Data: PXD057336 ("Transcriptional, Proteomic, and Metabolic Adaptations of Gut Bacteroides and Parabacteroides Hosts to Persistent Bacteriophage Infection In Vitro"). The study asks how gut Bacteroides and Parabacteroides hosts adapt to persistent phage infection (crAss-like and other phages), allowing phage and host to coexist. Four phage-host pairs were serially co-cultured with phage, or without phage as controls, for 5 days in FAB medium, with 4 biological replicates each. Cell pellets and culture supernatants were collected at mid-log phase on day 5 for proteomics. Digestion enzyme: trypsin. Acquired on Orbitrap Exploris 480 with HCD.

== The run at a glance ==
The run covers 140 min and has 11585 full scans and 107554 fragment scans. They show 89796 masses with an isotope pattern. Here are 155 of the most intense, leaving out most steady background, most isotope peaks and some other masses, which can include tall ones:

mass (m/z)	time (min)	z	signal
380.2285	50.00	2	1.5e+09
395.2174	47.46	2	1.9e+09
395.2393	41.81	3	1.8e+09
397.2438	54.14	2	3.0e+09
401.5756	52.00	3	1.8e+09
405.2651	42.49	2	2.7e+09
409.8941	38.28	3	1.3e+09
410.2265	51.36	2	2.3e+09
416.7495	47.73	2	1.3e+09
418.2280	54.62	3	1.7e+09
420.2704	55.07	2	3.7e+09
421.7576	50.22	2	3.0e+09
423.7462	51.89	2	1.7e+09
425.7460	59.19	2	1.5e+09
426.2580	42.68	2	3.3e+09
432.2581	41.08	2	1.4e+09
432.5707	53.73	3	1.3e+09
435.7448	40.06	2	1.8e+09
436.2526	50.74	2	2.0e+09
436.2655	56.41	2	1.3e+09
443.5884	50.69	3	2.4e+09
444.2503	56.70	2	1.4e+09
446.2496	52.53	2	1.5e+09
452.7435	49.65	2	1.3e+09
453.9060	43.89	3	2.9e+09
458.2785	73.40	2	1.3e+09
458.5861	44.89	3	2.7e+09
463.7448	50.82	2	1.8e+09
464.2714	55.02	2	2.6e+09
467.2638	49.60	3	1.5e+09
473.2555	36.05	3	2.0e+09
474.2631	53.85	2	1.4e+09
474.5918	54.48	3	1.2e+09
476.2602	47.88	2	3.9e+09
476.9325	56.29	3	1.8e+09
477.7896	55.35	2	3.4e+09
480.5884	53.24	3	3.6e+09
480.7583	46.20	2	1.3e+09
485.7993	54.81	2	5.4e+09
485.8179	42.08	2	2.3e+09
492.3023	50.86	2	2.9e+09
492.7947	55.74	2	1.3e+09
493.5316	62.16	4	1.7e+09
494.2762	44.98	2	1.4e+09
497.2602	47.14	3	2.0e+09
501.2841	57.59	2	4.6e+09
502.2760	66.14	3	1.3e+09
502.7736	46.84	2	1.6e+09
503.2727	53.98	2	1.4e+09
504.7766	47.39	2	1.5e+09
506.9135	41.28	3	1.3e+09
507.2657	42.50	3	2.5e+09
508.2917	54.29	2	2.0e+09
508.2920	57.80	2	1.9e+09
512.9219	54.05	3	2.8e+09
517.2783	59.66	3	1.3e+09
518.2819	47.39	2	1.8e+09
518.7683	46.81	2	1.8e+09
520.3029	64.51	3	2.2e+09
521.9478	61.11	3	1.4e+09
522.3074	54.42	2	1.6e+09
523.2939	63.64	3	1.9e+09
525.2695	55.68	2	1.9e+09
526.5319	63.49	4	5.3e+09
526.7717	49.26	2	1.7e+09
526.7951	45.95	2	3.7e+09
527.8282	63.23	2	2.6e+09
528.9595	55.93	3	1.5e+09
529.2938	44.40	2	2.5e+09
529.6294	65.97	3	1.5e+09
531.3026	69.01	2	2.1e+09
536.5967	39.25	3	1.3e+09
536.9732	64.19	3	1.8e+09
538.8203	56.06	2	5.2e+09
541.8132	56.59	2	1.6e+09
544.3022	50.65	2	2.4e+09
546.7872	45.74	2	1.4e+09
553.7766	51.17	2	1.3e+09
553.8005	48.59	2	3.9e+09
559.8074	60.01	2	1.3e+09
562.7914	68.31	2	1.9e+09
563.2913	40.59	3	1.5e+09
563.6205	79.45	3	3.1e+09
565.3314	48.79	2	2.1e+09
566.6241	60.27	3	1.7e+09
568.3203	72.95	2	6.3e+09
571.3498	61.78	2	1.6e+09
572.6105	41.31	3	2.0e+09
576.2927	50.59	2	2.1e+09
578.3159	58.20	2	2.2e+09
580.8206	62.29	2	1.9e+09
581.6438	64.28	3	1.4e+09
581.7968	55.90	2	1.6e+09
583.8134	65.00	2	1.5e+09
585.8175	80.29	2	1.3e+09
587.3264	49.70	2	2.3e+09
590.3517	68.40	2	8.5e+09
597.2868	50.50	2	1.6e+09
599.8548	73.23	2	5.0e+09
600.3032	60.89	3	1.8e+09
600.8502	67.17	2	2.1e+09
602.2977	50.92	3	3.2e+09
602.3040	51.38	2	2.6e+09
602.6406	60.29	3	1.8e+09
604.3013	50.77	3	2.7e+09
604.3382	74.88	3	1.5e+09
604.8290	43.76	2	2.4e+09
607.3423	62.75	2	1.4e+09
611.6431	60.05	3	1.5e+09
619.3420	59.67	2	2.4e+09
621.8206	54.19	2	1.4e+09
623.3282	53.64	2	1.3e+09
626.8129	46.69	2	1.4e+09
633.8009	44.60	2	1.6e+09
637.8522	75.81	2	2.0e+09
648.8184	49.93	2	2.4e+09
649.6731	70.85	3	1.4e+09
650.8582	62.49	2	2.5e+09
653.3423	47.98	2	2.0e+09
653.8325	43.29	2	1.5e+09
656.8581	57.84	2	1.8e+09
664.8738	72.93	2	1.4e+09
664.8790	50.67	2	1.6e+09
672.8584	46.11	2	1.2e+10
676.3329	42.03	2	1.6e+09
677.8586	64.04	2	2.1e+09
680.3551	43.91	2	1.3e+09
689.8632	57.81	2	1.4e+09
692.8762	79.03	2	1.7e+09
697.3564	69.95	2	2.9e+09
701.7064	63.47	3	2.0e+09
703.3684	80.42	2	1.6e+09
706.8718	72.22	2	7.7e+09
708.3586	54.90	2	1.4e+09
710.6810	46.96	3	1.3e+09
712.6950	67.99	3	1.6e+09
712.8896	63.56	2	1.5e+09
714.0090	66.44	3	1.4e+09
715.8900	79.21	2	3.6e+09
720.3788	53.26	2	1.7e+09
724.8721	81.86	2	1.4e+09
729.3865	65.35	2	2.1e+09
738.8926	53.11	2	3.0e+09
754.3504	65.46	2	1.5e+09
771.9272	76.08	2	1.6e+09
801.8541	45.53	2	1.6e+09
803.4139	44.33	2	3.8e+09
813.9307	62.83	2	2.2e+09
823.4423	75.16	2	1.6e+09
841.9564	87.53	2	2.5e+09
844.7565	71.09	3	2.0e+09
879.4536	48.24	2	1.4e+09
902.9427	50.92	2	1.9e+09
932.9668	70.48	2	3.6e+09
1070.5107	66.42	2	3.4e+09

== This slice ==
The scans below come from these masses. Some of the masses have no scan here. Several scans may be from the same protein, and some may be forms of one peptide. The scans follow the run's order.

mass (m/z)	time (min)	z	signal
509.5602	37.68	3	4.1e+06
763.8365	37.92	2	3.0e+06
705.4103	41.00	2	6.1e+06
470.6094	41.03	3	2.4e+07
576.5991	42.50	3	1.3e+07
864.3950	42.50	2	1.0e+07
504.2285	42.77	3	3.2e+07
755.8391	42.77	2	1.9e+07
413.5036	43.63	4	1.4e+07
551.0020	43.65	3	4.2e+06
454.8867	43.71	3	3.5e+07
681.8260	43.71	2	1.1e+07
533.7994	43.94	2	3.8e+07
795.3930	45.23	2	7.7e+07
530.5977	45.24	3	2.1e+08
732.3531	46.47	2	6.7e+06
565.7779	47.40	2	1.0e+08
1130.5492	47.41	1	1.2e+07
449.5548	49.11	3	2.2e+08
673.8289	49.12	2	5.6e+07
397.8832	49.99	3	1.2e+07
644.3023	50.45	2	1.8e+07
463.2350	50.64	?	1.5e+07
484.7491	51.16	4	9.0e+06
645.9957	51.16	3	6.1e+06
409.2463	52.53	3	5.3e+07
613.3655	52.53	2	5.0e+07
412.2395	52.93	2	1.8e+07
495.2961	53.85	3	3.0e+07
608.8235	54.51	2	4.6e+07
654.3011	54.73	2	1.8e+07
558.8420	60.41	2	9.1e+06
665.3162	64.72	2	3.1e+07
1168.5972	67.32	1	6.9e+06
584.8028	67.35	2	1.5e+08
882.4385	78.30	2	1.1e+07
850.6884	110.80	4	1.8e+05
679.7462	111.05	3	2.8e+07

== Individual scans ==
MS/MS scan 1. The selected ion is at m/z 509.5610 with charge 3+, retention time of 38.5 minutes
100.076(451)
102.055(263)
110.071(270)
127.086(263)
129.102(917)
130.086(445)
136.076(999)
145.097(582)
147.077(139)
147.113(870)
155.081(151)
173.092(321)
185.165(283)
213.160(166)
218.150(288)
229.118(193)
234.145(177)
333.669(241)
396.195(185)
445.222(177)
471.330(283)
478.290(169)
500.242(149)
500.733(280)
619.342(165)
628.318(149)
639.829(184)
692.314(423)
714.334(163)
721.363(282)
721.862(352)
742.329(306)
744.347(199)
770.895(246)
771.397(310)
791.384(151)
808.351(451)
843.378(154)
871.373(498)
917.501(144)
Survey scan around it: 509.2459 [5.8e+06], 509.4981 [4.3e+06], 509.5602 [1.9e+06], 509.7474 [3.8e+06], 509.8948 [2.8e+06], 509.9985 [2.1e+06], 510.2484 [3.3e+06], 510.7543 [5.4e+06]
Putative peptide: YDEM[+15.9949]ADEADPVKK
Est. probability: 0.60
Source protein: Insulinase (Peptidase family M16) (BILFYP9_01162, A0A6N2SL58, Bacteroides intestinalis), if the peptide is right
Assignments: imm(Y) (136.08); y(1)-H2O (129.10); y(1) (147.11); y(1)-NH3 (130.09); y(4) (471.33); imm(E) (102.06)

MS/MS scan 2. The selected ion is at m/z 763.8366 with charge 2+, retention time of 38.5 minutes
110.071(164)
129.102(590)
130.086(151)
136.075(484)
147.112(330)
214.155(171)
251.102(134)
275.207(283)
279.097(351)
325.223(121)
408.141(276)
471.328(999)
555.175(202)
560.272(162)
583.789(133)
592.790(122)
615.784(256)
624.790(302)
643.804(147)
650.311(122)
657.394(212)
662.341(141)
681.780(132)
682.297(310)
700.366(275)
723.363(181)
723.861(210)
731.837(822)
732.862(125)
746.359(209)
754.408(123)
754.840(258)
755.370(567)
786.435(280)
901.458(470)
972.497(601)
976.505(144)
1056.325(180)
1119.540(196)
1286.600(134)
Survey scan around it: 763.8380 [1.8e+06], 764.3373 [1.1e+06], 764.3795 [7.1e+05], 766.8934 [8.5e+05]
Putative peptide: YDEM[+15.9949]ADEADPVKK
Est. probability: 0.99
Source protein: Insulinase (Peptidase family M16) (BILFYP9_01162, A0A6N2SL58, Bacteroides intestinalis)
Assignments: y(4) (471.33); prec-CH4SO^2 (731.84); y(9) (972.50); y(1)-H2O (129.10); imm(Y) (136.08); y(8) (901.46); b(2) (279.10); y(1) (147.11); y(12)^2 (682.30); y(11)^2 (624.79); y(2) (275.21); y(7) (786.44); b(3) (408.14); prec-H2O^2 (754.84); y(11)-H2O^2 (615.78); y(6) (657.39); b(4) (555.18); y(10) (1119.54); y(10)^2 (560.27); y(1)-NH3 (130.09); a(2) (251.10); b(12)-H2O^2 (681.78); y(11)-CH4SO^2 (592.79); internal PVK (325.22)

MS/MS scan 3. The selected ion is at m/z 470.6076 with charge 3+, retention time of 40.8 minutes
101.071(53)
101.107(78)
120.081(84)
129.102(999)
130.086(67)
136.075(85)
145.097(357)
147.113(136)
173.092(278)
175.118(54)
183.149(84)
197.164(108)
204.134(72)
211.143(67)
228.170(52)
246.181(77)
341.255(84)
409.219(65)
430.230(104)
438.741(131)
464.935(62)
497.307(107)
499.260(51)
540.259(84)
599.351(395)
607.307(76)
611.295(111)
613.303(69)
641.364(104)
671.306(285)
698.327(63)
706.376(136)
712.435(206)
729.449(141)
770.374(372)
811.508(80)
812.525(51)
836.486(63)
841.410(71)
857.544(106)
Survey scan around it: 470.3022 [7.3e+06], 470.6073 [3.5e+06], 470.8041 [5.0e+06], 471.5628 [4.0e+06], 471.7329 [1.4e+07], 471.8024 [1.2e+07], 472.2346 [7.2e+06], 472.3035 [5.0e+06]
Putative peptide: KPGYKPIEPPVGK
Est. probability: 0.90
Source protein: Insulinase (Peptidase family M16) (BILFYP9_01162, A0A6N2SL58, Bacteroides intestinalis)
Assignments: y(1)-H2O (129.10); y(1) (147.11); y(5) (497.31); y(12)^2 (641.36); imm(Y) (136.08); a(1) (101.11); y(2) (204.13); y(1)-NH3 (130.09); y(8) (836.49); prec-NH3^3 (464.94)
Looks chimeric with: RGDIGNTSAMYAR, charge 3, m/z 471.23; its peaks: y(1) (175.12); y(3) (409.22); b(5) (499.26); y(4) (540.26); y(5) (611.30); b(6) (613.30); y(6) (698.33)

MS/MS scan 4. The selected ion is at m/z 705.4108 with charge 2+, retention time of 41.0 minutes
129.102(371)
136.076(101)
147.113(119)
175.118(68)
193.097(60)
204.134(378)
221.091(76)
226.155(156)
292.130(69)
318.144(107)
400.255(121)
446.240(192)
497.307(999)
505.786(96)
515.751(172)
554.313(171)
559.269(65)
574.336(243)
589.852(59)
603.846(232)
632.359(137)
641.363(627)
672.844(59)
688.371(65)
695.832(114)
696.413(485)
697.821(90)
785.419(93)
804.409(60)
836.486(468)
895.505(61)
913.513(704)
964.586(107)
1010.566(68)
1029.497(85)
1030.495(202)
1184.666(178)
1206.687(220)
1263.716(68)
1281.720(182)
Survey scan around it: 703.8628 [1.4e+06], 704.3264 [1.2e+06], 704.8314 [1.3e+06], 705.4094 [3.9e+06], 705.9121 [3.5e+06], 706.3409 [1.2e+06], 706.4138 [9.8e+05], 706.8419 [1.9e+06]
The same neutral mass as scan 3, in a different charge state and at about the same time. Recurring here: scan 3's y(1), y(2), y(5), y(8) and y(12)^2.
Putative peptide: KPGYKPIEPPVGK
Est. probability: 0.99
Source protein: Insulinase (Peptidase family M16) (BILFYP9_01162, A0A6N2SL58, Bacteroides intestinalis)
Assignments: y(5) (497.31); b(8) (913.51); y(12)^2 (641.36); y(8) (836.49); y(2) (204.13); y(1)-H2O (129.10); b(5) (574.34); b(11)^2 (603.85); b(11) (1206.69); b(4) (446.24); y(12) (1281.72); y(11) (1184.67); b(10)^2 (554.31); b(2) (226.16); b(12)^2 (632.36); y(4) (400.26); y(1) (147.11); internal PGY (318.14); y(9) (964.59); imm(Y) (136.08); b(9)^2 (505.79); internal GY (221.09); b(12) (1263.72); b(9) (1010.57); b(8)-H2O (895.51); internal GY-CO (193.10)

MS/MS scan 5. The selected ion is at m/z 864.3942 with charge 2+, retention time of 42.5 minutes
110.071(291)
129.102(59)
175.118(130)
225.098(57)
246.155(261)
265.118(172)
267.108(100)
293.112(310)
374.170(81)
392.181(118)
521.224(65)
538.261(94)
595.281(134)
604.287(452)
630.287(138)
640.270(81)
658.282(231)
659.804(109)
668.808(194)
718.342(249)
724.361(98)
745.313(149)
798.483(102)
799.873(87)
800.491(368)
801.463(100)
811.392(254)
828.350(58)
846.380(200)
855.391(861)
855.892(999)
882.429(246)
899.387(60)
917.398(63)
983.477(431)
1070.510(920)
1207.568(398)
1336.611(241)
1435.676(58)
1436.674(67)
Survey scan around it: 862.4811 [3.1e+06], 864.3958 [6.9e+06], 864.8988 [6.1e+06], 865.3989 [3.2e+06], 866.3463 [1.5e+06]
Putative peptide: EYVEHSTASSVYEAR
Est. probability: 0.99
Source protein: Carboxynorspermidine/carboxyspermidine decarboxylase (nspC, A0A6N2RW81, Bacteroides intestinalis)
Assignments: prec-H2O^2 13C (855.89); y(10) (1070.51); prec-H2O^2 (855.39); y(11)^2 (604.29); y(9) (983.48); y(11) (1207.57); b(2) (293.11); imm(H) (110.07); y(2) (246.16); y(7) (811.39); y(13)^2 (718.34); y(8) (882.43); y(12) (1336.61); b(5) (658.28); y(12)^2 (668.81); a(2) (265.12); b(6) (745.31); a(5) (630.29); y(11)-H2O^2 (595.28); y(1) (175.12); b(3) (392.18); y(12)-H2O^2 (659.80); internal EH (267.11); y(6) (724.36); y(4) (538.26); y(14)^2 (799.87); b(3)-H2O (374.17); b(5)-H2O (640.27); y(13) 13C (1436.67); b(4) (521.22); b(8) (917.40); b(8)-H2O (899.39); b(7)-H2O (828.35); y(13) (1435.68); internal HS (225.10)

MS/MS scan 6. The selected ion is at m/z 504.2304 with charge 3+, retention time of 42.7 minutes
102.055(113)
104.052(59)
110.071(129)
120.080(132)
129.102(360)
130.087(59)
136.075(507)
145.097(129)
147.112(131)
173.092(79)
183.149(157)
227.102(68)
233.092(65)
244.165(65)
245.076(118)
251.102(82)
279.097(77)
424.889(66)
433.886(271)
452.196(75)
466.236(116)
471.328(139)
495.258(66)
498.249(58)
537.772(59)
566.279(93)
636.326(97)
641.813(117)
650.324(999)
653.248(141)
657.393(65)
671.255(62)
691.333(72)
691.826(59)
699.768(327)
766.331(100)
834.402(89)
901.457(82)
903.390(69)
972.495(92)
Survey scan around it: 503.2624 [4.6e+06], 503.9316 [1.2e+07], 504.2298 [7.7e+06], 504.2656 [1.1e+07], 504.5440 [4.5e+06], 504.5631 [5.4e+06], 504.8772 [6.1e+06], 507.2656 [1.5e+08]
Relative to scan 2, the neutral mass is about 15.99 Da lighter. Recurring here: that scan's b(2), y(1), y(4), y(6), y(8) and y(9).
Putative peptide: YDEMADEADPVKK
Est. probability: 0.99
Source protein: Insulinase (Peptidase family M16) (BILFYP9_01162, A0A6N2SL58, Bacteroides intestinalis)
Assignments: imm(Y) (136.08); y(1)-H2O (129.10); y(4) (471.33); y(1) (147.11); imm(E) (102.06); y(9) (972.50); a(2) (251.10); y(8) (901.46); b(2) (279.10); y(6) (657.39); imm(M) (104.05); y(1)-NH3 (130.09)

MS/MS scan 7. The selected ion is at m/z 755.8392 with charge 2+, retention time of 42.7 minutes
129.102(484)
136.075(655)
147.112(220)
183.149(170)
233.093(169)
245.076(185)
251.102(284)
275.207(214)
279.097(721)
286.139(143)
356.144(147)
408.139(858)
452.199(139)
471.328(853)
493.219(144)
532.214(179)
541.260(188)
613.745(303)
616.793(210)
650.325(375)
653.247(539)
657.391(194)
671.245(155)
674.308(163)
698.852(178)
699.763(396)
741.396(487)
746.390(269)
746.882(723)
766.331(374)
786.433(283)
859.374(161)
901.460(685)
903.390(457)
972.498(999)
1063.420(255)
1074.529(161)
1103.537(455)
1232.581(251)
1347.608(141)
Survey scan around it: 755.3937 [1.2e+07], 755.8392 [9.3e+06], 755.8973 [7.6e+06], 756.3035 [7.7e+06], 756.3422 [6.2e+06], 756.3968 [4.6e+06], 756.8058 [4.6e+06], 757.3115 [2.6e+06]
Same neutral mass as scan 6, at another charge and at about the same time. Shared peaks include that scan's b(2), y(1), y(4), y(6), y(8) and y(9).
Putative peptide: YDEMADEADPVKK
Est. probability: 0.99
Source protein: Insulinase (Peptidase family M16) (BILFYP9_01162, A0A6N2SL58, Bacteroides intestinalis)
Assignments: y(9) (972.50); b(3) (408.14); y(4) (471.33); b(2) (279.10); y(8) (901.46); imm(Y) (136.08); y(1)-H2O (129.10); y(10) (1103.54); a(2) (251.10); y(7) (786.43); y(11) (1232.58); y(1) (147.11); y(2) (275.21); y(11)^2 (616.79); y(6) (657.39); internal DE (245.08); y(12)^2 (674.31); y(12) (1347.61)
Looks chimeric with: IGDYC[+57.0215]HIC[+57.0215]GTC[+57.0215]R, charge 2, m/z 756.31; its peaks: b(3) (286.14); y(4) (493.22); y(5) (653.25); y(6) (766.33); b(7) (859.37); y(7) (903.39); y(8) (1063.42)

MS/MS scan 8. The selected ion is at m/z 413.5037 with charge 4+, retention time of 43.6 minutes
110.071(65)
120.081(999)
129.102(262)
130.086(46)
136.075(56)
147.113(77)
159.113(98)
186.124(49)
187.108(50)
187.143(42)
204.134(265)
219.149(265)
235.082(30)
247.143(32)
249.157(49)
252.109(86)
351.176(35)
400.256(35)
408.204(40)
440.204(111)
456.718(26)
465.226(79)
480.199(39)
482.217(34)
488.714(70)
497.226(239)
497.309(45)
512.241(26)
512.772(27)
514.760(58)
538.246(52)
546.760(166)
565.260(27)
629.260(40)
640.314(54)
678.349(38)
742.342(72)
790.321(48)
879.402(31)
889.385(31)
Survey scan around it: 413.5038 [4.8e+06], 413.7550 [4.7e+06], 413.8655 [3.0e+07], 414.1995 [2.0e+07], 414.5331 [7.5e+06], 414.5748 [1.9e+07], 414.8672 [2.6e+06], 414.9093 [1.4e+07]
Relative to scan 4, the neutral mass is about 241.18 Da heavier. Recurring here: that scan's y(1), y(2), y(4) and y(5).
Putative peptide: IKKPGYKPIEPPVGK
Est. probability: 0.90
Source protein: Insulinase (Peptidase family M16) (BILFYP9_01162, A0A6N2SL58, Bacteroides intestinalis)
Assignments: y(2) (204.13); y(1)-H2O (129.10); y(1) (147.11); imm(Y) (136.08); y(2)-NH3 (187.11); y(2)-H2O (186.12); y(5)^2 (249.16); y(1)-NH3 (130.09); y(5) (497.31); y(4) (400.26)

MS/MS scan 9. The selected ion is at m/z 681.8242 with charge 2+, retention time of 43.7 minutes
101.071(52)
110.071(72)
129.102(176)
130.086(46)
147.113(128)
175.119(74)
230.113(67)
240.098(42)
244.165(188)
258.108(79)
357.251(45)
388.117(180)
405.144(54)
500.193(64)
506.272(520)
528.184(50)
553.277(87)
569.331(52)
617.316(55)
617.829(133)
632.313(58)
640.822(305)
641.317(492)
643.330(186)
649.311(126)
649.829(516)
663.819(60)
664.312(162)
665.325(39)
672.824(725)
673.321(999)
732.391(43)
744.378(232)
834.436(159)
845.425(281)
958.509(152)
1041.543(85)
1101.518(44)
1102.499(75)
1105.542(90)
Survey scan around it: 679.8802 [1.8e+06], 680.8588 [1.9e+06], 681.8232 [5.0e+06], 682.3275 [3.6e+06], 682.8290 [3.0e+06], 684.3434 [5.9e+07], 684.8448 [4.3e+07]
Putative peptide: QEM[+15.9949]LTTHPSFR
Est. probability: 0.99
Source protein: Insulinase (Peptidase family M16) (BILFYP9_01162, A0A6N2SL58, Bacteroides intestinalis)
Assignments: prec-H2O^2 13C (673.32); prec-H2O^2 (672.82); y(4) (506.27); prec-CH4SO^2 (649.83); y(7) (845.43); y(6) (744.38); y(5) (643.33); b(3)-NH3 (388.12); y(8) (958.51); y(9) (1105.54); y(9)^2 (553.28); y(9)-CH4SO (1041.54); b(2) (258.11); y(1) (175.12); imm(H) (110.07); a(2) (230.11); b(3) (405.14); a(1) (101.07); b(2)-H2O (240.10)

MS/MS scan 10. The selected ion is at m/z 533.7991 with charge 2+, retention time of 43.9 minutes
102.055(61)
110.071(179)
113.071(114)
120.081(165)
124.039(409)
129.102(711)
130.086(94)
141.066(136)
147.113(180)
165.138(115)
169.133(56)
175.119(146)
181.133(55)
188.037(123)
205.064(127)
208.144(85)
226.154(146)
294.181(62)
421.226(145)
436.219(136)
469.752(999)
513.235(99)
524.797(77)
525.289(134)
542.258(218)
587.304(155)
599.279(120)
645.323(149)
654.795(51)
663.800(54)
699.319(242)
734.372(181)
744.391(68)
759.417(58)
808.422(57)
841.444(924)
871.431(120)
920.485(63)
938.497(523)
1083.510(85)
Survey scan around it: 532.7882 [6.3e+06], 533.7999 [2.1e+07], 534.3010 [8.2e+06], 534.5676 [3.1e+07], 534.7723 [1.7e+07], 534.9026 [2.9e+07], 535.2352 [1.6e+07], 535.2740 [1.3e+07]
Putative peptide: KPPVTYSFK
Est. probability: 0.99
Source protein: S4 domain protein (HMPREF2531_05439, A0A139KML1, Bacteroides intestinalis)
Assignments: y(8)^2 (469.75); y(7) (841.44); y(1)-H2O (129.10); y(8) (938.50); y(1) (147.11); imm(F) (120.08); y(5) (645.32); b(2) (226.15); y(7)^2 (421.23); prec-NH3^2 (525.29); y(1)-NH3 (130.09); b(2)-H2O (208.14); prec-H2O^2 (524.80); y(6) (744.39); b(8) (920.49); y(2) (294.18)
Looks chimeric with: GM[+15.9949]AENPDHFFQHR, charge 3, m/z 534.57; its peaks: y(1) (175.12); b(2) (205.06); y(4) (587.30); y(5) (734.37); y(6) (871.43); y(8) (1083.51)

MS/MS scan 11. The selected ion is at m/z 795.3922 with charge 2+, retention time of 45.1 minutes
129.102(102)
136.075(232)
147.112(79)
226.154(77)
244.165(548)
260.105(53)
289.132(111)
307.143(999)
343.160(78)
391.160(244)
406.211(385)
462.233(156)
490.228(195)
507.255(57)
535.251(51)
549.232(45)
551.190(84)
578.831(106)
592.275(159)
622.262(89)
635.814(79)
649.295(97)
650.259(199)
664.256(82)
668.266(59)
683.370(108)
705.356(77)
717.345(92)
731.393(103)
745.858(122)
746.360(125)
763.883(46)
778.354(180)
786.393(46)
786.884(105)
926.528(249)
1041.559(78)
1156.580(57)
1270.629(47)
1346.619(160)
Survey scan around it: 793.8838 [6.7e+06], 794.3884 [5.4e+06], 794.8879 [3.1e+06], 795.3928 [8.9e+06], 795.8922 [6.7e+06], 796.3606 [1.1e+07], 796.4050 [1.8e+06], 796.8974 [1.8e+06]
Putative peptide: VGYNDDPTKENLPK
Est. probability: 0.99
Source protein: Insulinase (Peptidase family M16) (BILFYP9_01162, A0A6N2SL58, Bacteroides intestinalis)
Assignments: y(2) (244.17); y(8) (926.53); imm(Y) (136.08); b(12) (1346.62); y(13)^2 13C (746.36); y(13)^2 (745.86); internal PTKENL (683.37); prec-NH3^2 (786.88); a(2) (129.10); y(12)^2 (717.35); b(6) (664.26); y(11)^2 (635.81); y(1) (147.11); y(9) (1041.56); y(2)-H2O (226.15); y(10) (1156.58); y(11) (1270.63); prec-H2O^2 (786.39); b(5) (549.23)

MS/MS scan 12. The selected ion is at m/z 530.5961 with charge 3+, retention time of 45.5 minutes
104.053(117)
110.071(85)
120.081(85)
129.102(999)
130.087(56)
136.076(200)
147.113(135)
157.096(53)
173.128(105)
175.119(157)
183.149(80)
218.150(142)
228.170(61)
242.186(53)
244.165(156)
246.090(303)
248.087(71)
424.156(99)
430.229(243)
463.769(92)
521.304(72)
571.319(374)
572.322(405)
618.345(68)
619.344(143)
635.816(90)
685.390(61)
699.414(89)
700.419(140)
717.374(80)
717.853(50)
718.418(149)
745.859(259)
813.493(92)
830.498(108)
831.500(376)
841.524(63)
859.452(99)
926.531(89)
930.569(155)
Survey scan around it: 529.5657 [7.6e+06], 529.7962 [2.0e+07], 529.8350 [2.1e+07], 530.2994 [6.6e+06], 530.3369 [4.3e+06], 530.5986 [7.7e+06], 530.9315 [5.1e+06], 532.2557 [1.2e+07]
The same neutral mass as scan 11, at another charge and at about the same time. Recurring here: that scan's y(1), y(2), y(8), y(11)^2 and y(13)^2.
Putative peptide: VGYNDDPTKENLPK
Est. probability: 0.90
Source protein: Insulinase (Peptidase family M16) (BILFYP9_01162, A0A6N2SL58, Bacteroides intestinalis)
Assignments: a(2) (129.10); y(13)^2 (745.86); imm(Y) (136.08); y(2) (244.17); y(1) (147.11); y(8)^2 (463.77); y(11)^2 (635.82); y(8) (926.53); y(1)-NH3 (130.09); b(2) (157.10)

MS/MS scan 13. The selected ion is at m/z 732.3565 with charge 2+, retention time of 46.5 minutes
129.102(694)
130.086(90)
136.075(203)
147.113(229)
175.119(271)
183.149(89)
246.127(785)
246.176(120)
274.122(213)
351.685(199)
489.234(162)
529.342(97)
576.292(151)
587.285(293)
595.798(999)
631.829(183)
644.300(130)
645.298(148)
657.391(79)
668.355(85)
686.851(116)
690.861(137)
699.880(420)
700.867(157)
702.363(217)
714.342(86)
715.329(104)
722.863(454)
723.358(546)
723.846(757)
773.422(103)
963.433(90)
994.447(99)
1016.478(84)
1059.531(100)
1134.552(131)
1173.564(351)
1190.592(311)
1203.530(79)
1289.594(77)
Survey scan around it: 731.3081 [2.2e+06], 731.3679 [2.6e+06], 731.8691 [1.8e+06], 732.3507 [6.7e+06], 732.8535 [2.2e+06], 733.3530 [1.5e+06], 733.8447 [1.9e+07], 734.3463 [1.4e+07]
Putative peptide: C[+57.0215]IPLYDENQRR
Est. probability: 0.90
Source protein: Insulinase (Peptidase family M16) (BILFYP9_01162, A0A6N2SL58, Bacteroides intestinalis)
Assignments: y(9)^2 (595.80); a(2) (246.13); prec-NH3^2 (723.85); y(9)-NH3 (1173.56); y(9) (1190.59); y(9)-NH3^2 (587.29); y(1) (175.12); y(5) (702.36); b(2) (274.12); imm(Y) (136.08); y(5)^2 (351.69); internal PLYD (489.23); b(10)^2 (645.30); y(7)-NH3 (963.43); b(10) (1289.59)

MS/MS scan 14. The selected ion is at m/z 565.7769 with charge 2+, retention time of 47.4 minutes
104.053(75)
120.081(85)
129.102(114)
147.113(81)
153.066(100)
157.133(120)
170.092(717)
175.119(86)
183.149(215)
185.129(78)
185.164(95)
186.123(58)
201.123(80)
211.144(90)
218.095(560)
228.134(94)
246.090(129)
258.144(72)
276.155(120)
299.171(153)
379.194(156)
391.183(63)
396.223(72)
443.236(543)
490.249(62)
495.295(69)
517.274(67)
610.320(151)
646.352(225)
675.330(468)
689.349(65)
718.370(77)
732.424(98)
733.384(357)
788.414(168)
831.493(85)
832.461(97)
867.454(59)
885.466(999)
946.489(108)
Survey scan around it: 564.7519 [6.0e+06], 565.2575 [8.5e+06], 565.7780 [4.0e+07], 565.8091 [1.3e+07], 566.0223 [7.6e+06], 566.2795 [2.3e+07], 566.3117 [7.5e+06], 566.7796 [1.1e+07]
Putative peptide: NMPIGQVDEK
Est. probability: 0.99
Source protein: Insulinase (Peptidase family M16) (BILFYP9_01162, A0A6N2SL58, Bacteroides intestinalis)
Assignments: y(8) (885.47); a(2) (218.10); y(8)^2 (443.24); y(6) (675.33); internal PI-CO (183.15); y(7) (788.41); internal IGQ (299.17); internal PIGQVD (610.32); b(2) (246.09); y(2) (276.16); y(1)-H2O (129.10); internal QV (228.13); internal PI (211.14); y(1) (147.11); imm(M) (104.05); y(2)-H2O (258.14); internal PIGQ (396.22); internal PIGQV (495.30); y(3) (391.18); y(4) (490.25); y(8)-H2O (867.45)

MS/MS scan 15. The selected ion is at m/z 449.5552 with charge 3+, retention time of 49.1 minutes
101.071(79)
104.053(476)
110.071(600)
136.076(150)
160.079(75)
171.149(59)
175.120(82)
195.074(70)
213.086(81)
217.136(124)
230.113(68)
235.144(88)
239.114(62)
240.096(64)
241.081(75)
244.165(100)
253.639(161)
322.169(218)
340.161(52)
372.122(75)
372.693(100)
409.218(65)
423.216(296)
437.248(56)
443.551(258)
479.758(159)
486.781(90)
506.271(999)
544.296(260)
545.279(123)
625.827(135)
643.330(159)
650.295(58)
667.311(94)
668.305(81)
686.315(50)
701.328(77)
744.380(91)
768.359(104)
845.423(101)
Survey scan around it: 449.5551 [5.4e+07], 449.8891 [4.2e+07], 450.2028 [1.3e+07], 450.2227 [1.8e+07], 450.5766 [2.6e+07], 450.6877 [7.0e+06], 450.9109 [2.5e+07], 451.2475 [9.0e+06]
Against scan 9, this peptide measures about 15.99 Da lighter. Shared peaks include scan 9's y(1), y(4), y(5), y(6) and y(7). Moved by the same mass, divided by the ion's charge: scan 9's y(9)^2 to 545.28.
Putative peptide: QEMLTTHPSFR
Est. probability: 0.99
Source protein: Insulinase (Peptidase family M16) (BILFYP9_01162, A0A6N2SL58, Bacteroides intestinalis)
Assignments: y(4) (506.27); imm(H) (110.07); imm(M) (104.05); y(7)^2 (423.22); prec-H2O^3 (443.55); y(5)^2 (322.17); y(4)^2 (253.64); y(8)^2 (479.76); y(5) (643.33); y(9)^2 (545.28); y(7) (845.42); y(6)^2 (372.69); y(6) (744.38); y(1) (175.12); a(1) (101.07); b(3)-NH3 (372.12); b(2)-NH3 (241.08); a(2) (230.11); y(3) (409.22); b(2)-H2O (240.10); internal TH (239.11); internal TTH (340.16); b(6)-H2O (686.32)

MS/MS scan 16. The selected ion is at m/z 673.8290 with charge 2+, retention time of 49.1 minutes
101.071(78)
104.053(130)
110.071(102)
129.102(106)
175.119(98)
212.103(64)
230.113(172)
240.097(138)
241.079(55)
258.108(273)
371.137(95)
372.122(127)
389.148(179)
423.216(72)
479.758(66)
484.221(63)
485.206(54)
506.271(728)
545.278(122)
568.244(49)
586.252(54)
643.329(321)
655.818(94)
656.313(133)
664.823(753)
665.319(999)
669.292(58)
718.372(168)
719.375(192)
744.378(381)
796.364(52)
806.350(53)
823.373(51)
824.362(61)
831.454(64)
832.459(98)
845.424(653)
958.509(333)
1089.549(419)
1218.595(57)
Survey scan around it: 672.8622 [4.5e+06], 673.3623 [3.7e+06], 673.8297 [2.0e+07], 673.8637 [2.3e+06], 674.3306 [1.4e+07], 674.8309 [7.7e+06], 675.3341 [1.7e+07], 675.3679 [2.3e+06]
The same neutral mass as scan 15, in a different charge state and at about the same time. The peaks in common include that scan's y(1), y(4), y(5), y(6), y(7), y(7)^2, y(8)^2 and y(9)^2.
Putative peptide: QEMLTTHPSFR
Est. probability: 0.99
Source protein: Insulinase (Peptidase family M16) (BILFYP9_01162, A0A6N2SL58, Bacteroides intestinalis)
Assignments: prec-NH3^2 (665.32); prec-H2O^2 (664.82); y(4) (506.27); y(7) (845.42); y(9) (1089.55); y(6) (744.38); y(8) (958.51); y(5) (643.33); b(2) (258.11); b(3) (389.15); a(2) (230.11); b(2)-H2O (240.10); imm(M) (104.05); b(3)-NH3 (372.12); y(9)^2 (545.28); imm(H) (110.07); y(1) (175.12); b(3)-H2O (371.14); a(1) (101.07); y(7)^2 (423.22); y(8)^2 (479.76); b(4)-H2O (484.22); b(7)-NH3 (824.36); y(10) (1218.60); b(2)-NH3 (241.08); b(5)-NH3 (586.25); b(4)-NH3 (485.21); b(7)-H2O (823.37)

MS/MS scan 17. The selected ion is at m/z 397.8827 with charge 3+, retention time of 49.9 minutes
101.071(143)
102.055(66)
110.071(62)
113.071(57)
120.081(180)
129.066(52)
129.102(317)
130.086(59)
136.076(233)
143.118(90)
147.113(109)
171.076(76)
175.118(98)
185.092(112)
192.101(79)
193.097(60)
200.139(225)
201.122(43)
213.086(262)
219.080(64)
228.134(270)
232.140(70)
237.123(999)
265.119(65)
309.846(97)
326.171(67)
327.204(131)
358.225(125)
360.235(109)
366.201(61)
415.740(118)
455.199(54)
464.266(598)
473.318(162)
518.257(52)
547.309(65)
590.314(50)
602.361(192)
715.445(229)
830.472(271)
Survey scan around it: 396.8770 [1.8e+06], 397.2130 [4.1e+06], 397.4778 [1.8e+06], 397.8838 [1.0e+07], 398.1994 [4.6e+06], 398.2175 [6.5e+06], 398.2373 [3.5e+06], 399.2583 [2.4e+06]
Putative peptide: TYPDLEIKGR
Est. probability: 0.99
Source protein: Insulinase (Peptidase family M16) (BILFYP9_01162, A0A6N2SL58, Bacteroides intestinalis)
Assignments: a(2) (237.12); y(8)^2 (464.27); y(7) (830.47); internal PD (213.09); imm(Y) (136.08); y(6) (715.45); y(5) (602.36); y(4) (473.32); y(6)^2 (358.23); y(7)^2 (415.74); internal PD-CO (185.09); y(3) (360.24); y(1) (175.12); y(8)^3 (309.85); y(2) (232.14); internal PDL (326.17); imm(E) (102.06); b(2) (265.12)

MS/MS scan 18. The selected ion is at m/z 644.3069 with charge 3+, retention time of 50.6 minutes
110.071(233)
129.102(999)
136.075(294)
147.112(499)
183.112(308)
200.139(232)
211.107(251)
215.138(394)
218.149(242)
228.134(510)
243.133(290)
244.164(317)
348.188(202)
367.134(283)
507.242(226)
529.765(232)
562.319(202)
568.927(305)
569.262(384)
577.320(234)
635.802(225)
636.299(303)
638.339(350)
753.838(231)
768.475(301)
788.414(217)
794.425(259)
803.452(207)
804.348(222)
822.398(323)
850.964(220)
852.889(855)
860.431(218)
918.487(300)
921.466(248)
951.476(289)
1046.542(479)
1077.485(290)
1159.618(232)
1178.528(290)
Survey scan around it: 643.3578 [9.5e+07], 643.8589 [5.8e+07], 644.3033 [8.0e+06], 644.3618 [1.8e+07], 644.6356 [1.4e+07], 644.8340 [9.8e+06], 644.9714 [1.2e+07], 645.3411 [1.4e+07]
Putative peptide: not identified

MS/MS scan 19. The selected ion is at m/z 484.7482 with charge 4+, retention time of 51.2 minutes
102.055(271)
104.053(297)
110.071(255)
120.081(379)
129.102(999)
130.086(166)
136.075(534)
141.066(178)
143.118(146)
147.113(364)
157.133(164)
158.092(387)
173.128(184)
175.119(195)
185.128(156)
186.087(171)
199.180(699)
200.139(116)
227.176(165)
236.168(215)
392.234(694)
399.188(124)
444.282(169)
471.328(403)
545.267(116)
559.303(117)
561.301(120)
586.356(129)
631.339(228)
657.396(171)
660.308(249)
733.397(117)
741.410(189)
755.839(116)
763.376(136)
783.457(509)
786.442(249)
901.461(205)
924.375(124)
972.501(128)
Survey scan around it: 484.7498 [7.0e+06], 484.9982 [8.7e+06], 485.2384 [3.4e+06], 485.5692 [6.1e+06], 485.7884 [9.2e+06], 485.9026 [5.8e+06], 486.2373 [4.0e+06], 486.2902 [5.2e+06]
Against scan 6, this peptide measures about 425.29 Da heavier. Shared peaks include scan 6's y(1), y(4), y(6), y(8) and y(9).
Putative peptide: IIAKYDEMADEADPVKK
Est. probability: 0.99
Source protein: Insulinase (Peptidase family M16) (BILFYP9_01162, A0A6N2SL58, Bacteroides intestinalis)
Assignments: y(1)-H2O (129.10); a(2) (199.18); imm(Y) (136.08); y(4) (471.33); y(1) (147.11); imm(M) (104.05); imm(E) (102.06); y(7) (786.44); y(4)^2 (236.17); y(8) (901.46); y(6) (657.40); y(1)-NH3 (130.09); b(2) (227.18); y(5) (586.36); y(9) (972.50); y(13)^2 (755.84)

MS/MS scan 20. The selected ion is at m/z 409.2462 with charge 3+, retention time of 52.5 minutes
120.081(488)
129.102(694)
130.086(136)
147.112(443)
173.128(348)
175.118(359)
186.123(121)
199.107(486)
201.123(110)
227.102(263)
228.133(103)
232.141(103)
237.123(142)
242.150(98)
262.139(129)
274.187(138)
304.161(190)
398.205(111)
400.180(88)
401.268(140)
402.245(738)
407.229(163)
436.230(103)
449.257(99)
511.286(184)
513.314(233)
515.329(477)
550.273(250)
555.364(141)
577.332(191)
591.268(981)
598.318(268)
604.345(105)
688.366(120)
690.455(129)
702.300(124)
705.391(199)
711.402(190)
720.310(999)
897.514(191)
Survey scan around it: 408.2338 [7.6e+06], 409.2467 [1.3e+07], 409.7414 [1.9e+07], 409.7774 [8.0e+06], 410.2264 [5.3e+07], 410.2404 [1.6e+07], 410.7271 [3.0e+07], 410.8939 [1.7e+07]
Putative peptide: TVKPGDIIQVR
Est. probability: 0.99
Source protein: S4 domain protein (HMPREF2531_05439, A0A139KML1, Bacteroides intestinalis)
Assignments: y(3) (402.25); y(4) (515.33); y(1) (175.12); a(2) (173.13); b(6) (598.32); y(8) (897.51); b(7) (711.40); y(2) (274.19); internal KPGD (398.21); b(2) (201.12); y(8)^2 (449.26); b(5)^2 (242.15)

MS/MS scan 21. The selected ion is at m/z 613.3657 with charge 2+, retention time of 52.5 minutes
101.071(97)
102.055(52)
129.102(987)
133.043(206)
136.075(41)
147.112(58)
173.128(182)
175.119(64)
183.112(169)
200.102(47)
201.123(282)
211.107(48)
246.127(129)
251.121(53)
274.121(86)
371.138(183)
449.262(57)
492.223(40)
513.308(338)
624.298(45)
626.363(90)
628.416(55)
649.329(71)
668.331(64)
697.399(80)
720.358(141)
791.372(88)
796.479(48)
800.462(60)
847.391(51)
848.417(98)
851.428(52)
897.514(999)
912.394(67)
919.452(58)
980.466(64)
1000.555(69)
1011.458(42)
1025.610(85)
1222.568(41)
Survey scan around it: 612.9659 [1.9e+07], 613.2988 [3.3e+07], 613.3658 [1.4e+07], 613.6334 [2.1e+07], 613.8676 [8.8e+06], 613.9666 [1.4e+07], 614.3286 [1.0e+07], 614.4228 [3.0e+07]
Same neutral mass as scan 20, in a different charge state and at about the same time. Shared peaks include that scan's b(2), y(1), y(8) and y(8)^2.
Putative peptide: TVKPGDIIQVR
Est. probability: 0.99
Source protein: S4 domain protein (HMPREF2531_05439, A0A139KML1, Bacteroides intestinalis)
Assignments: y(8) (897.51); y(9)^2 (513.31); b(2) (201.12); a(2) (173.13); b(2)-H2O (183.11); imm(Q) (101.07); y(9) (1025.61); y(1) (175.12); y(7) (800.46); y(8)^2 (449.26); y(5) (628.42)
Looks chimeric with: EVC[+57.0215]LLNQENIM[+15.9949]DSKK, charge 3, m/z 612.96; its peaks: y(1) (147.11); y(5) (624.30); y(7) (851.43); y(8) (980.47); y(10) (1222.57)

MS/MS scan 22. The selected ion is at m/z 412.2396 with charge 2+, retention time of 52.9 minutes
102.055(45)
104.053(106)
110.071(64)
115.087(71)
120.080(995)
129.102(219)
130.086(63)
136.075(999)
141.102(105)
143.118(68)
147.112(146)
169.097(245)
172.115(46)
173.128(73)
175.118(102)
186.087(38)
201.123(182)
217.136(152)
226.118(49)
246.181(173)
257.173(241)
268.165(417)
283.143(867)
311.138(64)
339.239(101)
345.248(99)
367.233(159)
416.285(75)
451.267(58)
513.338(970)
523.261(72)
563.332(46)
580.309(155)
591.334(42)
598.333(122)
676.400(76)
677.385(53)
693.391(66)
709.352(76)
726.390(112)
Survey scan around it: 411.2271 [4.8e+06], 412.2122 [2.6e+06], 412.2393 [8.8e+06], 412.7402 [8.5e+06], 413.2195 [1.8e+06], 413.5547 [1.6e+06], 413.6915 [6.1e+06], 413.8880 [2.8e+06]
Putative peptide: FYPAVVK
Est. probability: 0.99
Source protein: Carboxynorspermidine/carboxyspermidine decarboxylase (nspC, A0A6N2RW81, Bacteroides intestinalis)
Assignments: imm(Y) (136.08); imm(F) (120.08); y(5) (513.34); a(2) (283.14); internal PAV (268.17); internal PA (169.10); y(5)^2 (257.17); y(1)-H2O (129.10); y(2) (246.18); internal PAVV (367.23); y(1) (147.11); internal PA-CO (141.10); y(3) (345.25); y(6) (676.40); y(4) (416.29); b(2) (311.14); y(1)-NH3 (130.09)

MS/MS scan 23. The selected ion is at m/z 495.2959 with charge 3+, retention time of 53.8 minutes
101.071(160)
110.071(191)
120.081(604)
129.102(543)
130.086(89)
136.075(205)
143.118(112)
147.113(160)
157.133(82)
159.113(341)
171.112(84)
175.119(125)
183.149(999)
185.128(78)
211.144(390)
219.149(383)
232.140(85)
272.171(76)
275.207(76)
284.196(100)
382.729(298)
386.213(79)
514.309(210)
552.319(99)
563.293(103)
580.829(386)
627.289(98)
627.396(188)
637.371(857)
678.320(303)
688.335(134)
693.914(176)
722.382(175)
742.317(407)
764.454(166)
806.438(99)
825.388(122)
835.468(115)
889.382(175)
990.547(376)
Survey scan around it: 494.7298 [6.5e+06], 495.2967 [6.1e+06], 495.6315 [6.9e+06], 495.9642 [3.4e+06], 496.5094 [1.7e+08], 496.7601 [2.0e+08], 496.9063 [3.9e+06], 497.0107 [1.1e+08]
Putative peptide: PIIGLPEHLKNPR
Est. probability: 0.99
Source protein: Insulinase (Peptidase family M16) (BILFYP9_01162, A0A6N2SL58, Bacteroides intestinalis)
Assignments: a(2) (183.15); y(11)^2 (637.37); b(2) (211.14); y(10)^2 (580.83); y(8) (990.55); y(6)^2 (382.73); y(4) (514.31); imm(H) (110.07); y(5) (627.40); y(12)^2 (693.91); y(6) (764.45); y(1) (175.12); internal IG-CO (143.12); internal IIG (284.20); y(9)^2 (552.32); internal IG (171.11); y(3) (386.21); y(2) (272.17)

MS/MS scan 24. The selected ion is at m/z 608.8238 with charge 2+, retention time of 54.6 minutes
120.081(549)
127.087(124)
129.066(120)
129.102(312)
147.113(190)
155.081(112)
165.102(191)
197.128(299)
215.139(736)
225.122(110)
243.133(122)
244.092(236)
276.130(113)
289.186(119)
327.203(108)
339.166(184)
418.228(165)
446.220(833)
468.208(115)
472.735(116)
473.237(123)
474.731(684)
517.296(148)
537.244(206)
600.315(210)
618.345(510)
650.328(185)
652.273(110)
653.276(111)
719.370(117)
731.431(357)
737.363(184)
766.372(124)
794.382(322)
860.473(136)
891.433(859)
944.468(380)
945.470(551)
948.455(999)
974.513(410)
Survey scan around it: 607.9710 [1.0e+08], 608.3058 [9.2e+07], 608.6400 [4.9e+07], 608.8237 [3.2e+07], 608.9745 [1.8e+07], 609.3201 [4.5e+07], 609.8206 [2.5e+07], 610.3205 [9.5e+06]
Putative peptide: EINELTVEAAK
Est. probability: 0.99
Source protein: Insulinase (Peptidase family M16) (BILFYP9_01162, A0A6N2SL58, Bacteroides intestinalis)
Assignments: a(2) (215.14); y(6) (618.35); y(9) (974.51); y(7) (731.43); y(1)-H2O (129.10); prec-NH3^2 (600.32); y(1) (147.11); b(3)-H2O (339.17); y(4) (418.23); y(5) (517.30); y(8) (860.47); b(2) (243.13); y(3) (289.19); b(4)-H2O (468.21); b(2)-H2O (225.12)
Looks chimeric with: VGIGPGSIC[+57.0215]TTR, charge 2, m/z 609.32; its peaks: b(4) (327.20); y(4) (537.24); y(5) (650.33); y(6) (737.36); y(7) (794.38); y(8) (891.43); y(9) (948.46)

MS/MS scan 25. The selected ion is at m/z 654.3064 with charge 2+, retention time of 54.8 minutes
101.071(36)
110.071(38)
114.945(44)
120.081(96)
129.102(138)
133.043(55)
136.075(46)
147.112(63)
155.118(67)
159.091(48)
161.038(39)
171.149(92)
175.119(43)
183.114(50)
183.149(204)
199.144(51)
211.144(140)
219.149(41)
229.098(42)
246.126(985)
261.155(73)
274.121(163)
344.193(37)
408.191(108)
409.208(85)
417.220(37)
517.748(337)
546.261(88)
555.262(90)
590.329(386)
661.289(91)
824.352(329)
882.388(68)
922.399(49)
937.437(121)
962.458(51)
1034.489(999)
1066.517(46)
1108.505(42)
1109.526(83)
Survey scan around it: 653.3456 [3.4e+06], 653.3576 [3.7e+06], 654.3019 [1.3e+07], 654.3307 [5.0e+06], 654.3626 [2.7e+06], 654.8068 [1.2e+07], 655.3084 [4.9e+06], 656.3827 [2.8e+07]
Against scan 13, this peptide measures about 156.10 Da lighter. Shared peaks include that scan's b(2) and y(1). Shifted by that mass, divided by the ion's charge: that scan's y(5) to 546.26 (y(4) here), y(9) to 1034.49 (y(8) here), y(9)^2 to 517.75 (y(8)^2 here).
Putative peptide: C[+57.0215]IPLYDENQR
Est. probability: 0.99
Source protein: Insulinase (Peptidase family M16) (BILFYP9_01162, A0A6N2SL58, Bacteroides intestinalis)
Assignments: y(8) (1034.49); a(2) (246.13); y(8)^2 (517.75); y(6) (824.35); internal IP-CO (183.15); b(2) (274.12); internal IP (211.14); y(7) (937.44); y(5) (661.29); y(4) (546.26); a(1) (133.04); imm(Y) (136.08); y(1) (175.12); y(3) (417.22); imm(Q) (101.07)

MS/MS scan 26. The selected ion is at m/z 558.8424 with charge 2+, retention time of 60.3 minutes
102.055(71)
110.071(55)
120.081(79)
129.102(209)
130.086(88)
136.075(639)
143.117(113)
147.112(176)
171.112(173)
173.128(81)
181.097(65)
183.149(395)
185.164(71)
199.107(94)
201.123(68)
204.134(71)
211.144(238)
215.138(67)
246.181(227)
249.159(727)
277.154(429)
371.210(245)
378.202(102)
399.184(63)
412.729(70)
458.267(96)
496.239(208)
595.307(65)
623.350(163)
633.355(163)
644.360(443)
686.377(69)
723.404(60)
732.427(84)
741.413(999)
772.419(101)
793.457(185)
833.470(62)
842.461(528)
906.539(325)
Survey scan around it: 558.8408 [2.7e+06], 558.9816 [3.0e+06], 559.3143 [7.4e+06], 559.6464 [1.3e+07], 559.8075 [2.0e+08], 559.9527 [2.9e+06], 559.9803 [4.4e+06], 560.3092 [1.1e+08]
Against scan 23, the neutral mass is about 367.20 Da lighter. The peaks in common include that scan's b(2). Shifted by that mass: scan 23's y(4) to 147.11 (y(1) here), y(8) to 623.35 (y(5) here).
Putative peptide: PIIGLPEHLK
Est. probability: 0.80
Source protein: Insulinase (Peptidase family M16) (BILFYP9_01162, A0A6N2SL58, Bacteroides intestinalis), if the peptide is right
Assignments: a(2) (183.15); y(8) (906.54); b(2) (211.14); y(1)-H2O (129.10); y(7) (793.46); y(1) (147.11); y(5) (623.35); y(1)-NH3 (130.09); imm(E) (102.06); imm(H) (110.07)

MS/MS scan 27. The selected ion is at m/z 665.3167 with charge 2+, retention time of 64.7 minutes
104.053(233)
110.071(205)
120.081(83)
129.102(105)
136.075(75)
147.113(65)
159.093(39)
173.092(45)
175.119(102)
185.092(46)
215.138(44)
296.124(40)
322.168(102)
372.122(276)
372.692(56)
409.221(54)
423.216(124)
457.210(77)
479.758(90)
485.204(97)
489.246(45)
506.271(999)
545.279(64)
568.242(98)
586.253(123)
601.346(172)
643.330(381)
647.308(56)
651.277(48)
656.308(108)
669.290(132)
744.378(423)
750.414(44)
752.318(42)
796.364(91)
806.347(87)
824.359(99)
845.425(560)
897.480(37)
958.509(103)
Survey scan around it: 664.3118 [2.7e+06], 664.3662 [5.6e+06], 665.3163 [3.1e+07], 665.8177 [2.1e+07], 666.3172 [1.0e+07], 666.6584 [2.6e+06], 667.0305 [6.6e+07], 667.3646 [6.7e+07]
Relative to scan 16, the neutral mass is about 17.02 Da lighter. Shared peaks include scan 16's y(4), y(5), y(6), y(7), y(7)^2, y(8), y(8)^2 and y(9)^2. Shifted by that mass: that scan's b(3) to 372.12.
Putative peptide: [-17.0265]-QEMLTTHPSFR
Est. probability: 0.99
Source protein: Insulinase (Peptidase family M16) (BILFYP9_01162, A0A6N2SL58, Bacteroides intestinalis)
Assignments: y(4) (506.27); y(7) (845.43); y(6) (744.38); y(5) (643.33); b(3) (372.12); imm(M) (104.05); imm(H) (110.07); b(6)-H2O (669.29); y(7)^2 (423.22); b(5) (586.25); prec-H2O^2 (656.31); y(8) (958.51); y(1) (175.12); y(5)^2 (322.17); b(7) (824.36); b(5)-H2O (568.24); b(4) (485.20); a(7) (796.36); y(8)^2 (479.76); b(7)-H2O (806.35); imm(F) (120.08); a(4) (457.21); y(9)^2 (545.28); y(6)^2 (372.69); y(3) (409.22); internal PS (185.09); y(4)-NH3 (489.25); internal LT (215.14)

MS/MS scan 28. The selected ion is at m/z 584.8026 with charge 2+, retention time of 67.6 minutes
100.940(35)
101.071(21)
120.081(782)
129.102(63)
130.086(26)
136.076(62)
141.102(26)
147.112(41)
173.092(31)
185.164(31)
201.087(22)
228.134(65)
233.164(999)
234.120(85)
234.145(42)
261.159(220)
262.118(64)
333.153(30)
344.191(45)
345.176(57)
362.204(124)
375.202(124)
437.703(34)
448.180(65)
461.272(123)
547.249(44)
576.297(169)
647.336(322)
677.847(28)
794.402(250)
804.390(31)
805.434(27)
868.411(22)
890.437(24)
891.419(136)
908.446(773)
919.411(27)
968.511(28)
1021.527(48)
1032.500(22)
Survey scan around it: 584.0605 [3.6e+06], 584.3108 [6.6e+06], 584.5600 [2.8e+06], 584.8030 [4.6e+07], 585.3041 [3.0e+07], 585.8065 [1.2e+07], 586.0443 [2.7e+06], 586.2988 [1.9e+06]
Putative peptide: FINFADVQSK
Est. probability: 0.99
Source protein: Insulinase (Peptidase family M16) (BILFYP9_01162, A0A6N2SL58, Bacteroides intestinalis)
Assignments: a(2) (233.16); imm(F) (120.08); y(8) (908.45); y(6) (647.34); y(7) (794.40); b(2) (261.16); y(5) (576.30); y(8)-NH3 (891.42); y(3) (362.20); b(3) (375.20); y(4) (461.27); internal IN (228.13); internal NFAD (448.18); internal NF (262.12); y(1)-H2O (129.10); y(3)-NH3 (345.18); y(9) (1021.53); y(3)-H2O (344.19); y(2) (234.15); y(1) (147.11); internal NFA (333.15); y(1)-NH3 (130.09); y(8)-H2O (890.44); imm(Q) (101.07)

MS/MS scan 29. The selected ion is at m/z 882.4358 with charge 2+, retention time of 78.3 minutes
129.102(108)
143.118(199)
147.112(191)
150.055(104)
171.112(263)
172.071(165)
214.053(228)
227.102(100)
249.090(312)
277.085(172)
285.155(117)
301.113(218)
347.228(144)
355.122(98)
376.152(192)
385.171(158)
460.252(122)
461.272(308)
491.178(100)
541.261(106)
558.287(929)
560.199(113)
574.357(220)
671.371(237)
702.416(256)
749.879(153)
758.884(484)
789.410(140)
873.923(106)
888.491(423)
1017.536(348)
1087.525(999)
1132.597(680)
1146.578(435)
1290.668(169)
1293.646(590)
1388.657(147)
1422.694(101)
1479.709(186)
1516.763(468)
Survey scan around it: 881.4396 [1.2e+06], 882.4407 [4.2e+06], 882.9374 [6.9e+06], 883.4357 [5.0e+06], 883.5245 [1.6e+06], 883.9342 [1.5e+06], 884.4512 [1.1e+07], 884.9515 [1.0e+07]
Putative peptide: VANGEFEEWQINSIK
Est. probability: 0.99
Source protein: Insulinase (Peptidase family M16) (BILFYP9_01162, A0A6N2SL58, Bacteroides intestinalis)
Assignments: y(10) (1293.65); y(9) (1146.58); y(7) (888.49); y(8) (1017.54); y(4) (461.27); b(2) (171.11); y(6) (702.42); y(5) (574.36); internal NGE (301.11); a(2) (143.12); y(1) (147.11); y(12) (1479.71); y(3) (347.23); b(3) (285.16); y(1)-H2O (129.10); prec-NH3^2 (873.92); y(11) (1422.69)
Looks chimeric with: M[+15.9949]EVDSVPEELDEISR, charge 2, m/z 882.41; its peaks: b(2) (277.09); b(3) (376.15); b(4) (491.18); y(9) (1087.53); y(12) (1388.66)

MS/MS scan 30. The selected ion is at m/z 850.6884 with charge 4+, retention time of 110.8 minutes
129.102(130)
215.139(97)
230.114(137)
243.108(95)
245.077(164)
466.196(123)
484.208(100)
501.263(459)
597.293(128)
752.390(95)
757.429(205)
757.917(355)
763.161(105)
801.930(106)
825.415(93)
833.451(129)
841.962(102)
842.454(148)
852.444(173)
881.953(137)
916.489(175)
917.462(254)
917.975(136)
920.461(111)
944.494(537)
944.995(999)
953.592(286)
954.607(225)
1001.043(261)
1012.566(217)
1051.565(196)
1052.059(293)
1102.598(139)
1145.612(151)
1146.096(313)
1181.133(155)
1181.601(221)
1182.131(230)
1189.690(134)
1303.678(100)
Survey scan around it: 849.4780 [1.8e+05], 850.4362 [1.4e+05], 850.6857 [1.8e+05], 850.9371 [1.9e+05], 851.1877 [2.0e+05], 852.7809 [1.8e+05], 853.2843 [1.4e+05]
Putative peptide: unidentified

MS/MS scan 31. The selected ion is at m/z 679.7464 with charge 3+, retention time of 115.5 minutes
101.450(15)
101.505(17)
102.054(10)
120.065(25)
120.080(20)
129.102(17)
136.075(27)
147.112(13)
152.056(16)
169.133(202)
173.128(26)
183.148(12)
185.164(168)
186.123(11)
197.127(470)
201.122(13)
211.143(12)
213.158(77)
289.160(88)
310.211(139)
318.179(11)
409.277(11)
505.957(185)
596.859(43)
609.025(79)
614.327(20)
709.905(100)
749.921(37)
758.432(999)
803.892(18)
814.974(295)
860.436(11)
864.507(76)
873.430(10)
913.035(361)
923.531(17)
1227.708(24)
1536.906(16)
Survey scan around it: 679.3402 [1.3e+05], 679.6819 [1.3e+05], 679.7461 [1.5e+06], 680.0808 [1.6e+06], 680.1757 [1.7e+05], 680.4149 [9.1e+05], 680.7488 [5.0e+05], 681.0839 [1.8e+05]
Putative peptide: not identified

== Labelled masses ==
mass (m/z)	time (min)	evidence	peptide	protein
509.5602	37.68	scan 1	YDEM[+15.9949]ADEADPVKK (uncertain)	Insulinase (Peptidase family M16) (A0A6N2SL58), if the peptide is right
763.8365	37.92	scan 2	YDEM[+15.9949]ADEADPVKK	Insulinase (Peptidase family M16) (A0A6N2SL58)
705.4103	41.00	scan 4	KPGYKPIEPPVGK	Insulinase (Peptidase family M16) (A0A6N2SL58)
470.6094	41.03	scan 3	KPGYKPIEPPVGK	Insulinase (Peptidase family M16) (A0A6N2SL58)
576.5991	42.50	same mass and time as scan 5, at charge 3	EYVEHSTASSVYEAR	nspC
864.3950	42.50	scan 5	EYVEHSTASSVYEAR	nspC
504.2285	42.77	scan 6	YDEMADEADPVKK	Insulinase (Peptidase family M16) (A0A6N2SL58)
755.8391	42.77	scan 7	YDEMADEADPVKK	Insulinase (Peptidase family M16) (A0A6N2SL58)
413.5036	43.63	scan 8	IKKPGYKPIEPPVGK	Insulinase (Peptidase family M16) (A0A6N2SL58)
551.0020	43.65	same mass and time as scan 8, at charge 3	IKKPGYKPIEPPVGK	Insulinase (Peptidase family M16) (A0A6N2SL58)
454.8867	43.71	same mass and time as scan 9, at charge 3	QEM[+15.9949]LTTHPSFR	Insulinase (Peptidase family M16) (A0A6N2SL58)
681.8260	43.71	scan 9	QEM[+15.9949]LTTHPSFR	Insulinase (Peptidase family M16) (A0A6N2SL58)
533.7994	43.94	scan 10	KPPVTYSFK	S4 domain protein (A0A139KML1)
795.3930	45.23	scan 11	VGYNDDPTKENLPK	Insulinase (Peptidase family M16) (A0A6N2SL58)
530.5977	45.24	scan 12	VGYNDDPTKENLPK	Insulinase (Peptidase family M16) (A0A6N2SL58)
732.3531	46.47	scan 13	C[+57.0215]IPLYDENQRR	Insulinase (Peptidase family M16) (A0A6N2SL58)
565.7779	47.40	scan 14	NMPIGQVDEK	Insulinase (Peptidase family M16) (A0A6N2SL58)
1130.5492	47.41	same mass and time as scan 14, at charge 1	NMPIGQVDEK	Insulinase (Peptidase family M16) (A0A6N2SL58)
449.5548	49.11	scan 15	QEMLTTHPSFR	Insulinase (Peptidase family M16) (A0A6N2SL58)
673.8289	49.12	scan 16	QEMLTTHPSFR	Insulinase (Peptidase family M16) (A0A6N2SL58)
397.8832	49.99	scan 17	TYPDLEIKGR	Insulinase (Peptidase family M16) (A0A6N2SL58)
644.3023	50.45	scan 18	unknown	-
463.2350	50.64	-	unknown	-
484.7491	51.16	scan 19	IIAKYDEMADEADPVKK	Insulinase (Peptidase family M16) (A0A6N2SL58)
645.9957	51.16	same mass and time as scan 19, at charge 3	IIAKYDEMADEADPVKK	Insulinase (Peptidase family M16) (A0A6N2SL58)
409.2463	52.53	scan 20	TVKPGDIIQVR	S4 domain protein (A0A139KML1)
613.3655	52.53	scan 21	TVKPGDIIQVR	S4 domain protein (A0A139KML1)
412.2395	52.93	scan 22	FYPAVVK	nspC
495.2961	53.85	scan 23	PIIGLPEHLKNPR	Insulinase (Peptidase family M16) (A0A6N2SL58)
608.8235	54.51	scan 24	EINELTVEAAK	Insulinase (Peptidase family M16) (A0A6N2SL58)
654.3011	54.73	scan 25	C[+57.0215]IPLYDENQR	Insulinase (Peptidase family M16) (A0A6N2SL58)
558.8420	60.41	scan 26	PIIGLPEHLK (uncertain)	Insulinase (Peptidase family M16) (A0A6N2SL58), if the peptide is right
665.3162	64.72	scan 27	[-17.0265]-QEMLTTHPSFR	Insulinase (Peptidase family M16) (A0A6N2SL58)
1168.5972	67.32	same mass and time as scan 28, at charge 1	FINFADVQSK	Insulinase (Peptidase family M16) (A0A6N2SL58)
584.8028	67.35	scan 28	FINFADVQSK	Insulinase (Peptidase family M16) (A0A6N2SL58)
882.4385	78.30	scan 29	VANGEFEEWQINSIK	Insulinase (Peptidase family M16) (A0A6N2SL58)
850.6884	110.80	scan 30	unknown	-
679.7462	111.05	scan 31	unknown	-

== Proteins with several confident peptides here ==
- Scans 2, 3, 4, 6, 7, 8, 9, 11, 12, 13, 14, 15, 16, 17, 19, 23, 24, 25, 27, 28 and 29: 14 peptides of Insulinase (Peptidase family M16) (BILFYP9_01162, A0A6N2SL58, Bacteroides intestinalis). These scans cover residues 97-113, 119-129, 226-238, 289-298, 373-383, 401-415, 492-506, 516-535, 871-881 and 893-906 of its 966 residues. Scans 1 and 26 may belong here too.
- Scans 5 and 22: 2 peptides of Carboxynorspermidine/carboxyspermidine decarboxylase (nspC, A0A6N2RW81, Bacteroides intestinalis). These scans cover residues 55-69 and 112-118 of its 379 residues.
- Scans 10, 20 and 21: 2 peptides of S4 domain protein (HMPREF2531_05439, A0A139KML1, Bacteroides intestinalis). These scans cover residues 43-62 of its 139 residues.